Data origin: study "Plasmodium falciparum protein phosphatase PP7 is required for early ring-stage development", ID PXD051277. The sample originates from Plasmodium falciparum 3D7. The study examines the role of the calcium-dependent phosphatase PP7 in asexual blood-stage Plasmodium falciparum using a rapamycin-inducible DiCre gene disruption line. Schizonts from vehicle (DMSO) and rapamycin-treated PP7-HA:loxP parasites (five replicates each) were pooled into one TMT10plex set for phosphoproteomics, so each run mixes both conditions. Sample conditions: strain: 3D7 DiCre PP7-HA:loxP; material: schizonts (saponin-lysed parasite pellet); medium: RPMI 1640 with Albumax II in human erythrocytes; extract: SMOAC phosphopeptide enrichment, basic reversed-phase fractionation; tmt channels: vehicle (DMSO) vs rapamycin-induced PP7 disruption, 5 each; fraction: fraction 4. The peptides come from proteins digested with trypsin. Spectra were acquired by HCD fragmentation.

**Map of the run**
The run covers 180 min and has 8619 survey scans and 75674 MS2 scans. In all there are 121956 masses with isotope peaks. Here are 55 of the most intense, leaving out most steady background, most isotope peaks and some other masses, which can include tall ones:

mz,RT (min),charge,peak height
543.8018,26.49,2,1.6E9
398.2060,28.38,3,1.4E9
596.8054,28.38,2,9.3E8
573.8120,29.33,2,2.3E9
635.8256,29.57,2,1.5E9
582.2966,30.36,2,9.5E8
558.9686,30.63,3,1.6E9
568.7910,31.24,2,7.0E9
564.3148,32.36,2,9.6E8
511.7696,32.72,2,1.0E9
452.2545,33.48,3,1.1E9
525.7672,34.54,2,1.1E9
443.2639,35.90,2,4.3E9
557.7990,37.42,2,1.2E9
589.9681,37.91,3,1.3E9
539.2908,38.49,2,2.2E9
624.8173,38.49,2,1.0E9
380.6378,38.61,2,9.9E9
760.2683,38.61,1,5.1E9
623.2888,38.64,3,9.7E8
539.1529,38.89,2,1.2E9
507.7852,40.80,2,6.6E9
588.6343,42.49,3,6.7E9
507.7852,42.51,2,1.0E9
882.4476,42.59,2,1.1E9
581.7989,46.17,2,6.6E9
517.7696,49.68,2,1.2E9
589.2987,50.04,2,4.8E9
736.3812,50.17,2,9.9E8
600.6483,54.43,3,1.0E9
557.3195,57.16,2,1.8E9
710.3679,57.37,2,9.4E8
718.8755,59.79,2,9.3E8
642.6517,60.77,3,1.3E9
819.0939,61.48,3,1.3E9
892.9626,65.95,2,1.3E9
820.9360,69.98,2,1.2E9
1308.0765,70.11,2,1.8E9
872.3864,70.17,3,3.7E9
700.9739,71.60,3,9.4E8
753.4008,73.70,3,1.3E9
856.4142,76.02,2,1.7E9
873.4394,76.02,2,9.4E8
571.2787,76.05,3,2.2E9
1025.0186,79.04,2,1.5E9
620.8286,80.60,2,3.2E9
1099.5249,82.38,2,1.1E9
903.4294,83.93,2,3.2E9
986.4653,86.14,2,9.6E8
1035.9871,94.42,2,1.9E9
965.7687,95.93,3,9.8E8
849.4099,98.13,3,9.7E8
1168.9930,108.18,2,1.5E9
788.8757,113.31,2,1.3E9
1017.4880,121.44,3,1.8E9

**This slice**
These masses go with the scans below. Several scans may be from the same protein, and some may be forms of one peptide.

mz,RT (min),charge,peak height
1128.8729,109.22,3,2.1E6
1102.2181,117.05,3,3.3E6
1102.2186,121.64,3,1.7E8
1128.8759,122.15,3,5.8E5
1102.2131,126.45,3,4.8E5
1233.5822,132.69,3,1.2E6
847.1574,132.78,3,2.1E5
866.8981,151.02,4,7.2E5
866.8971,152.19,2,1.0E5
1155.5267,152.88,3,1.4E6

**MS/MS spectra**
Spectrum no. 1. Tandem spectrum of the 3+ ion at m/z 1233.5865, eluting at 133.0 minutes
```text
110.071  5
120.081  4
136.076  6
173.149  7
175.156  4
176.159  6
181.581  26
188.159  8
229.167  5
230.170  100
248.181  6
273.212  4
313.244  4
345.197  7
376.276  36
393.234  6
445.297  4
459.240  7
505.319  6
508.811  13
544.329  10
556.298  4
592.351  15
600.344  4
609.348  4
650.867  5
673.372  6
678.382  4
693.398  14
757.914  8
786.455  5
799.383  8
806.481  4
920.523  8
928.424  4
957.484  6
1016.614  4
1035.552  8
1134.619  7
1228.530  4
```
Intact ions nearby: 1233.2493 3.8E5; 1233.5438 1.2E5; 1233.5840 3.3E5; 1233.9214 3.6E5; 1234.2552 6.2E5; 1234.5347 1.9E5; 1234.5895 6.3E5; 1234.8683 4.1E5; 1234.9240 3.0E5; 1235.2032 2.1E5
Marked peaks: {"y1": 376.276, "y2": 505.319, "y3": 592.351, "y4": 693.398, "y5": 806.481, "y6": 920.523, "y7": 1035.552, "y8": 1134.619, "b3": 544.329, "tag ion": 230.170}
First choice: [Acetyl]-GSK[TMT6plex]K[TMT6plex]NS[Phospho]NTVDS[Phospho]SENVEEVVDNLTSEK[TMT6plex]
Certainty: 15%
Other contenders: [Acetyl]-GSK[TMT6plex]K[TMT6plex]NS[Phospho]NTVDSS[Phospho]ENVEEVVDNLTSEK[TMT6plex] 15%; [Acetyl]-GSK[TMT6plex]K[TMT6plex]NS[Phospho]NT[Phospho]VDSSENVEEVVDNLTSEK[TMT6plex] 10%; [Acetyl]-GSK[TMT6plex]K[TMT6plex]NSNTVDS[Phospho]S[Phospho]ENVEEVVDNLTSEK[TMT6plex] 10%; none of these 50%
Positional isomers that this scan does not fully resolve.

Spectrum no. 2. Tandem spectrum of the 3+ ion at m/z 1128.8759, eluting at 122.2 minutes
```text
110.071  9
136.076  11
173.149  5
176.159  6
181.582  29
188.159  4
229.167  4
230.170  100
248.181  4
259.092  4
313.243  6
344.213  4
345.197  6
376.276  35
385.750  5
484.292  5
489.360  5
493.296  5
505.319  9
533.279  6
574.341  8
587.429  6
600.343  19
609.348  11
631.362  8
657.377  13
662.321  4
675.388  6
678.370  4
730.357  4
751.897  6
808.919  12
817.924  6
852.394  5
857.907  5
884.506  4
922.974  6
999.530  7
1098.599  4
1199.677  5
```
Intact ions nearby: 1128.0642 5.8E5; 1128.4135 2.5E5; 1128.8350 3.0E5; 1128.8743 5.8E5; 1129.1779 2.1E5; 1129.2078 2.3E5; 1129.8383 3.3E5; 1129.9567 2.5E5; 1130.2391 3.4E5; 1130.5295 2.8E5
Marked peaks: {"y1": 376.276, "y2": 505.319, "b1": 587.429, "b11^2": 857.907, "y3-H3PO4": 574.341, "y4-H3PO4": 675.388, "b3-H3PO4^2": 385.750, "b5-H3PO4^2": 493.296, "b5-H2O^2": 533.279, "b7-H3PO4": 1199.677, "b7-H3PO4^2": 600.343, "b10-H3PO4^2": 751.897, "b11-H3PO4^2": 808.919, "b13-H3PO4^2": 922.974, "tag ion": 230.170}
First choice: [TMT6plex]-K[TMT6plex]NS[Phospho]NTVDSSENVEEVVDNLTS[Phospho]EK[TMT6plex]
Certainty: 80%
Other contenders: [TMT6plex]-K[TMT6plex]NS[Phospho]NTVDSSENVEEVVDNLT[Phospho]SEK[TMT6plex] 10%; [TMT6plex]-K[TMT6plex]NSNT[Phospho]VDSSENVEEVVDNLTS[Phospho]EK[TMT6plex] 5%
Positional isomers that this scan does not fully resolve.

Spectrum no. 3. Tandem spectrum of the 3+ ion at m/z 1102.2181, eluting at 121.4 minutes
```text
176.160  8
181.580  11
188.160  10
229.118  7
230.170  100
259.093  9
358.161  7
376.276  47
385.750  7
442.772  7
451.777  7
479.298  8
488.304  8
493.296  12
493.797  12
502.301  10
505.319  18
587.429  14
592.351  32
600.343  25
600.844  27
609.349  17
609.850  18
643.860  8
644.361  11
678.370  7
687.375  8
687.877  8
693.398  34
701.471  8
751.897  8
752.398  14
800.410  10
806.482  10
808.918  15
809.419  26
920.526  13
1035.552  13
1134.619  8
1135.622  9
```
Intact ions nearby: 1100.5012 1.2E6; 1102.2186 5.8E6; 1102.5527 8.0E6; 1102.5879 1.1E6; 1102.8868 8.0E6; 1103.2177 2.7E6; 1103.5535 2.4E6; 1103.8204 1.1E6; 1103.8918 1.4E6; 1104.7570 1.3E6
Marked peaks: {"y1": 376.276, "y2": 505.319, "y3": 592.351, "y4": 693.398, "y5": 806.482, "y6": 920.526, "y7": 1035.552, "y8": 1134.619, "b1": 587.429, "b2": 701.471, "b3-H3PO4^2": 385.750, "b4-H3PO4^2": 442.772, "b5-H3PO4^2": 493.296, "b7-H3PO4^2": 600.343, "b8-H3PO4^2": 643.860, "b9-H3PO4^2": 687.375, "b10-H3PO4^2": 751.897, "b11-H3PO4^2": 808.918, "internal VE": 229.118, "internal EE": 259.093, "internal VEE": 358.161, "tag ion": 230.170, "b5-H3PO4^2 isotope": 493.797, "b7-H3PO4^2 isotope": 600.844, "b8-H3PO4^2 isotope": 644.361, "b9-H3PO4^2 isotope": 687.877, "b10-H3PO4^2 isotope": 752.398, "b11-H3PO4^2 isotope": 809.419, "y8 isotope": 1135.622}
First choice: [TMT6plex]-K[TMT6plex]NS[Phospho]NTVDSSENVEEVVDNLTSEK[TMT6plex]
Certainty: 90%
Other contenders: [TMT6plex]-K[TMT6plex]NSNTVDS[Phospho]SENVEEVVDNLTSEK[TMT6plex] 5%
Positional isomers that this scan does not fully resolve.

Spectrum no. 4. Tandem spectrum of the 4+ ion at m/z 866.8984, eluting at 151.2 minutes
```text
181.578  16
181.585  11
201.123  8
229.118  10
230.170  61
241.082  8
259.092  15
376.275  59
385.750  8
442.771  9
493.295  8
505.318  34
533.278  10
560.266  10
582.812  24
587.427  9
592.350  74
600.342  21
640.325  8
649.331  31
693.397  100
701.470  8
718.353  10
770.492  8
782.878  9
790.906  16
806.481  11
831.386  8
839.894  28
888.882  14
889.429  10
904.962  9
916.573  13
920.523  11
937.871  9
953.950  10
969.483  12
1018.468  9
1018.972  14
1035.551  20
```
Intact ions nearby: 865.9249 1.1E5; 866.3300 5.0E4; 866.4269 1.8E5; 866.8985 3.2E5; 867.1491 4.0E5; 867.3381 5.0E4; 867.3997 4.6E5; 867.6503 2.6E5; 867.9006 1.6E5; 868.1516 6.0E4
Marked peaks: {"y1": 376.275, "y2": 505.318, "y3": 592.350, "y4": 693.397, "y5": 806.481, "y6": 920.523, "y7": 1035.551, "b1": 587.427, "b2": 701.470, "b7^2": 649.331, "b11^2": 937.871, "b3-H3PO4": 770.492, "b3-H3PO4^2": 385.750, "b4-H3PO4^2": 442.771, "b5-H3PO4^2": 493.295, "b5-H2O^2": 533.278, "b6-H2O^2": 582.812, "b7-H3PO4^2": 600.342, "b7-H2O^2": 640.325, "b11-H3PO4^2": 888.882, "internal TV": 201.123, "internal VE": 229.118, "internal EE-H2O": 241.082, "internal EE": 259.092, "tag ion": 230.170}
First choice: [TMT6plex]-K[TMT6plex]NS[Phospho]NTVDS[Phospho]S[Phospho]ENVEEVVDNLTSEK[TMT6plex]
Certainty: 45%
Other contenders: [TMT6plex]-K[TMT6plex]NS[Phospho]NT[Phospho]VDSS[Phospho]ENVEEVVDNLTSEK[TMT6plex] 30%; [TMT6plex]-K[TMT6plex]NS[Phospho]NT[Phospho]VDS[Phospho]SENVEEVVDNLTSEK[TMT6plex] 25%
Positional isomers that this scan does not fully resolve.

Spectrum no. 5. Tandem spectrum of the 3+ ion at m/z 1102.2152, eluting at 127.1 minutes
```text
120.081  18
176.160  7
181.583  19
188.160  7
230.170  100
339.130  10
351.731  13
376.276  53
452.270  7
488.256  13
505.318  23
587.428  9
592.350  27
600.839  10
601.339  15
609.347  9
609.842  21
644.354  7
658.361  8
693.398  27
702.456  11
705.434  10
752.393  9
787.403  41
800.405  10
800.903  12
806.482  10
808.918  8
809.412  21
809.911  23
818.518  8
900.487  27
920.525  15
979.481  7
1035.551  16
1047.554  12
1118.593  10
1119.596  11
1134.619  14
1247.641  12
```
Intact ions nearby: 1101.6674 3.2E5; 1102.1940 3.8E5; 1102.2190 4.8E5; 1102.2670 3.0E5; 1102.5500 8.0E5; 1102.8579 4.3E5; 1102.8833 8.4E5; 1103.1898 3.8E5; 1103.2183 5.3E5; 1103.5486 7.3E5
Marked peaks: {"y1": 376.276, "y2": 505.318, "y3": 592.350, "y4": 693.398, "y5": 806.482, "y6": 920.525, "y7": 1035.551, "y8": 1134.619, "b1": 587.428, "b7^2": 609.347, "b7-NH3^2": 600.839, "b8-NH3^2": 644.354, "b11-H3PO4^2": 808.918, "tag ion": 230.170, "b7-NH3^2 isotope": 601.339}
First choice: [TMT6plex]-K[TMT6plex]NSNTVDSS[Phospho]ENVEEVVDNLTSEK[TMT6plex]
Certainty: 50%
Other contenders: [TMT6plex]-K[TMT6plex]NSNTVDS[Phospho]SENVEEVVDNLTSEK[TMT6plex] 45%
Positional isomers that this scan does not fully resolve.

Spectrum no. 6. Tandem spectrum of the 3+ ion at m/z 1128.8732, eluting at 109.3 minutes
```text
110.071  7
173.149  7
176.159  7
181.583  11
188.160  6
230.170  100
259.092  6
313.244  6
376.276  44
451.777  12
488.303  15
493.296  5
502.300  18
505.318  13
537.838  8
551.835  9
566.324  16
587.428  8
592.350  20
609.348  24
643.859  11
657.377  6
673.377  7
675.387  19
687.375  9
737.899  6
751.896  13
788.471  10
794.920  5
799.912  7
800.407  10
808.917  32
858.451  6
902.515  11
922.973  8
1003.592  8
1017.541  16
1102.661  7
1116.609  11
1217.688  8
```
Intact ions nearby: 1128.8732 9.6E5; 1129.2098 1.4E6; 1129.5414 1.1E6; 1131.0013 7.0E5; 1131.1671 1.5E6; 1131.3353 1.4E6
Compared with scan 3, the neutral mass is about 79.97 Da heavier. Shared peaks include that scan's b1, y1, y2 and y3.
Marked peaks: {"y1": 376.276, "y2": 505.318, "y3": 592.350, "b1": 587.428, "b4^2": 451.777, "b5": 1003.592, "b5^2": 502.300, "b6": 1102.661, "b6^2": 551.835, "b7": 1217.688, "b7^2": 609.348, "y4-H3PO4": 675.387, "y5-H3PO4": 788.471, "y6-H3PO4": 902.515, "y7-H3PO4": 1017.541, "y8-H3PO4": 1116.609, "b5-H2O^2": 493.296, "b8-H3PO4^2": 643.859, "b9-H3PO4^2": 687.375, "b10-H3PO4^2": 751.896, "b11-H3PO4^2": 808.917, "b12-H3PO4^2": 858.451, "b13-H3PO4^2": 922.973, "internal EE": 259.092, "tag ion": 230.170}
First choice: [TMT6plex]-K[TMT6plex]NSNTVDS[Phospho]SENVEEVVDNLT[Phospho]SEK[TMT6plex]
Certainty: 85%
Other contenders: [TMT6plex]-K[TMT6plex]NSNTVDSS[Phospho]ENVEEVVDNLT[Phospho]SEK[TMT6plex] 10%
Positional isomers that this scan does not fully resolve.

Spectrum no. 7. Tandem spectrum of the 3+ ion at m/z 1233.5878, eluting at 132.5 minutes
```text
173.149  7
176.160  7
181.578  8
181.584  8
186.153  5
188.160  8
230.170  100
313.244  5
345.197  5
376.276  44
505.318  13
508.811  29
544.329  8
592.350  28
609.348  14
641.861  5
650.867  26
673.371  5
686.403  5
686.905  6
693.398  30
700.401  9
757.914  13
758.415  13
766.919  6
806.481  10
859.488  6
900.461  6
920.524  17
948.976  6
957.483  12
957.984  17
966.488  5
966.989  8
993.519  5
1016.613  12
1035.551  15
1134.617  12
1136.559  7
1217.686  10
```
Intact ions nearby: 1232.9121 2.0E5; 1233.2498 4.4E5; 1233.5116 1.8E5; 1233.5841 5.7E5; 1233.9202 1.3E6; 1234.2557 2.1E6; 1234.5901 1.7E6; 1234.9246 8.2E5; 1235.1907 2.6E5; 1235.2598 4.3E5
Marked peaks: {"y1": 376.276, "y2": 505.318, "y3": 592.350, "y4": 693.398, "y5": 806.481, "y6": 920.524, "y7": 1035.551, "y8": 1134.617, "b3": 544.329, "tag ion": 230.170}
First choice: [Acetyl]-GSK[TMT6plex]K[TMT6plex]NS[Phospho]NTVDS[Phospho]SENVEEVVDNLTSEK[TMT6plex]
Certainty: 15%
Other contenders: [Acetyl]-GSK[TMT6plex]K[TMT6plex]NS[Phospho]NTVDSS[Phospho]ENVEEVVDNLTSEK[TMT6plex] 15%; [Acetyl]-GSK[TMT6plex]K[TMT6plex]NS[Phospho]NT[Phospho]VDSSENVEEVVDNLTSEK[TMT6plex] 10%; [Acetyl]-GSK[TMT6plex]K[TMT6plex]NSNTVDS[Phospho]S[Phospho]ENVEEVVDNLTSEK[TMT6plex] 10%; none of these 50%
Positional isomers that this scan does not fully resolve.

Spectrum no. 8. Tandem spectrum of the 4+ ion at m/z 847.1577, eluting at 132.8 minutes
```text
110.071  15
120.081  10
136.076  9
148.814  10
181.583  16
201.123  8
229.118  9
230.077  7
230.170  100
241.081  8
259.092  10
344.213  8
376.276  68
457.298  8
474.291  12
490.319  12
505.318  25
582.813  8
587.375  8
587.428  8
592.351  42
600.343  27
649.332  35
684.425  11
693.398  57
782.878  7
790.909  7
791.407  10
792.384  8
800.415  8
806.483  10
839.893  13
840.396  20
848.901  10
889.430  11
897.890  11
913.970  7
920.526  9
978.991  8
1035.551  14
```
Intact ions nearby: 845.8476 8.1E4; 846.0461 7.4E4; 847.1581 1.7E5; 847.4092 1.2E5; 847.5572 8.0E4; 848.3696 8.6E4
Marked peaks: {"y1": 376.276, "y2": 505.318, "y3": 592.351, "y4": 693.398, "y5": 806.483, "y6": 920.526, "y7": 1035.551, "b1": 587.428, "b7^2": 649.332, "b11^2": 897.890, "b6-H2O^2": 582.813, "b7-H3PO4^2": 600.343, "b11-H3PO4^2": 848.901, "internal TV": 201.123, "internal VE": 229.118, "internal DN": 230.077, "internal EE-H2O": 241.081, "internal EE": 259.092, "tag ion": 230.170}
First choice: [TMT6plex]-K[TMT6plex]NS[Phospho]NTVDSS[Phospho]ENVEEVVDNLTSEK[TMT6plex] selected as M+1
Certainty: 30%
Other contenders: [TMT6plex]-K[TMT6plex]NS[Phospho]NTVDS[Phospho]SENVEEVVDNLTSEK[TMT6plex] selected as M+1 25%; [TMT6plex]-K[TMT6plex]NSNT[Phospho]VDSS[Phospho]ENVEEVVDNLTSEK[TMT6plex] selected as M+1 20%; [TMT6plex]-K[TMT6plex]NSNT[Phospho]VDS[Phospho]SENVEEVVDNLTSEK[TMT6plex] selected as M+1 15%
Positional isomers that this scan does not fully resolve.

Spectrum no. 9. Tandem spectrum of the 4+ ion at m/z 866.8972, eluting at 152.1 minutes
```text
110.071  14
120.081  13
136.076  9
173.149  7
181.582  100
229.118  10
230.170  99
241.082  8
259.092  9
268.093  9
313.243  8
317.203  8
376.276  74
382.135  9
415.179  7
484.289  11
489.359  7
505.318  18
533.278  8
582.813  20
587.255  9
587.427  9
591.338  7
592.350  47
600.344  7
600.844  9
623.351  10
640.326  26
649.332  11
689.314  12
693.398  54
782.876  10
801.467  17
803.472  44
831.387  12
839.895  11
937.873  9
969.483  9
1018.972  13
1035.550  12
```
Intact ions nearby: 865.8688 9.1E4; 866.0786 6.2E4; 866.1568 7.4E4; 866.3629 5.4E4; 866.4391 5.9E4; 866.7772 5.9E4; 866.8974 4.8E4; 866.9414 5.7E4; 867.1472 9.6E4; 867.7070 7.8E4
Marked peaks: {"y1": 376.276, "y2": 505.318, "y3": 592.350, "y4": 693.398, "y7": 1035.550, "b1": 587.427, "b7^2": 689.314, "b11^2": 937.873, "b5-H3PO4^2": 533.278, "b6-H3PO4^2": 582.813, "b7-H3PO4^2": 640.326, "tag ion": 230.170}
First choice: [TMT6plex]-K[TMT6plex]NS[Phospho]NT[Phospho]VDSS[Phospho]ENVEEVVDNLTSEK[TMT6plex]
Certainty: 50%
Other contenders: [TMT6plex]-K[TMT6plex]NS[Phospho]NT[Phospho]VDS[Phospho]SENVEEVVDNLTSEK[TMT6plex] 40%
Positional isomers that this scan does not fully resolve.

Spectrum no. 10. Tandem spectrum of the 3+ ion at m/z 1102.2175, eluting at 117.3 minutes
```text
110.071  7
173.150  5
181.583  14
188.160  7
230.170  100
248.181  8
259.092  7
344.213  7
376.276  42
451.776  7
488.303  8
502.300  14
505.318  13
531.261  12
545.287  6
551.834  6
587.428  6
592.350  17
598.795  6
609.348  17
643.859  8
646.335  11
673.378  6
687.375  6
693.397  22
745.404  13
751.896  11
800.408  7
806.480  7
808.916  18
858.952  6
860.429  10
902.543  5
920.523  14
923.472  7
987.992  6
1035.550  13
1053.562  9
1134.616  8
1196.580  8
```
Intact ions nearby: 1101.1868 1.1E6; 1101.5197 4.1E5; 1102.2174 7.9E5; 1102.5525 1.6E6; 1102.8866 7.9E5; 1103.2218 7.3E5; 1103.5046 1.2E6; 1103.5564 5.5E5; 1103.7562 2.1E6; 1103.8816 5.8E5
The same precursor as scan 3, but 4 min earlier. A modification may sit on another residue here, which would move the fragments between the two sites. Recurring here: that scan's y1, y2, y3, y4, y5, y6, y7 and y8.
Marked peaks: {"y1": 376.276, "y2": 505.318, "y3": 592.350, "y4": 693.397, "y5": 806.480, "y6": 920.523, "y7": 1035.550, "y8": 1134.616, "b1": 587.428, "b4": 902.543, "b4^2": 451.776, "b5^2": 502.300, "b6^2": 551.834, "b7^2": 609.348, "b8-H3PO4^2": 643.859, "b9-H3PO4^2": 687.375, "b10-H3PO4^2": 751.896, "b11-H3PO4^2": 808.916, "internal EE": 259.092, "tag ion": 230.170}
First choice: [TMT6plex]-K[TMT6plex]NSNTVDS[Phospho]SENVEEVVDNLTSEK[TMT6plex]
Certainty: 85%
Other contenders: [TMT6plex]-K[TMT6plex]NSNTVDSS[Phospho]ENVEEVVDNLTSEK[TMT6plex] 10%
Positional isomers that this scan does not fully resolve.

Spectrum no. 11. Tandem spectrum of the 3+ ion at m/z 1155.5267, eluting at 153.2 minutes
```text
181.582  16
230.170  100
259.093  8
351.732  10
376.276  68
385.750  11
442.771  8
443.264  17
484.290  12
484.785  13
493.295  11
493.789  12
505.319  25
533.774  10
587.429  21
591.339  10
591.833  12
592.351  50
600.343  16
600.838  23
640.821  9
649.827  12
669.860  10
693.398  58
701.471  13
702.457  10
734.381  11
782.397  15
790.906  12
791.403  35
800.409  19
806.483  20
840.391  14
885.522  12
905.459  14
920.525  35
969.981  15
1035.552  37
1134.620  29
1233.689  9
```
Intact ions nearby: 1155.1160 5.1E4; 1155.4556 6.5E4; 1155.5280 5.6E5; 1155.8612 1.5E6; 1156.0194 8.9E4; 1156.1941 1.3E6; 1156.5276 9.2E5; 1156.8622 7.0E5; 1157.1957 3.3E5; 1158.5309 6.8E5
Against scan 6, this peptide measures about 79.96 Da heavier. Recurring here: scan 6's b1, y1, y2 and y3.
Marked peaks: {"y1": 376.276, "y2": 505.319, "y3": 592.351, "y4": 693.398, "y5": 806.483, "y6": 920.525, "y7": 1035.552, "y8": 1134.620, "y9": 1233.689, "b1": 587.429, "b2": 701.471, "b3-H3PO4^2": 385.750, "b4-H3PO4^2": 442.771, "b5-H3PO4^2": 493.295, "b5-NH3^2": 533.774, "b7-H3PO4^2": 600.343, "b7-NH3^2": 640.821, "internal EE": 259.093, "tag ion": 230.170}
First choice: [TMT6plex]-K[TMT6plex]NS[Phospho]NTVDS[Phospho]S[Phospho]ENVEEVVDNLTSEK[TMT6plex]
Certainty: 98%

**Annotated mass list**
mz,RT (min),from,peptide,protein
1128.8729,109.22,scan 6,[TMT6plex]-K[TMT6plex]NSNTVDS[Phospho]SENVEEVVDNLT[Phospho]SEK[TMT6plex] (site uncertain),KS1 protein (Q8IL59)
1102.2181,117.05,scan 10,[TMT6plex]-K[TMT6plex]NSNTVDS[Phospho]SENVEEVVDNLTSEK[TMT6plex] (site uncertain),KS1 protein (Q8IL59)
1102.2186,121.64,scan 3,[TMT6plex]-K[TMT6plex]NS[Phospho]NTVDSSENVEEVVDNLTSEK[TMT6plex] (site uncertain),KS1 protein (Q8IL59)
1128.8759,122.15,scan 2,[TMT6plex]-K[TMT6plex]NS[Phospho]NTVDSSENVEEVVDNLTS[Phospho]EK[TMT6plex] (site uncertain),KS1 protein (Q8IL59)
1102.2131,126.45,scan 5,[TMT6plex]-K[TMT6plex]NSNTVDSS[Phospho]ENVEEVVDNLTSEK[TMT6plex] (site uncertain),KS1 protein (Q8IL59)
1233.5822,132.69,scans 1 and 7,[Acetyl]-GSK[TMT6plex]K[TMT6plex]NS[Phospho]NTVDS[Phospho]SENVEEVVDNLTSEK[TMT6plex] (only a guess),"KS1 protein (Q8IL59), if the peptide is right"
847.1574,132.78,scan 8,[TMT6plex]-K[TMT6plex]NS[Phospho]NTVDSS[Phospho]ENVEEVVDNLTSEK[TMT6plex] selected as M+1 (site uncertain),KS1 protein (Q8IL59)
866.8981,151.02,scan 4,[TMT6plex]-K[TMT6plex]NS[Phospho]NTVDS[Phospho]S[Phospho]ENVEEVVDNLTSEK[TMT6plex] (site uncertain),KS1 protein (Q8IL59)
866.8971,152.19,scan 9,[TMT6plex]-K[TMT6plex]NS[Phospho]NT[Phospho]VDSS[Phospho]ENVEEVVDNLTSEK[TMT6plex] (site uncertain),KS1 protein (Q8IL59)
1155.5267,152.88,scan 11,[TMT6plex]-K[TMT6plex]NS[Phospho]NTVDS[Phospho]S[Phospho]ENVEEVVDNLTSEK[TMT6plex],KS1 protein (Q8IL59)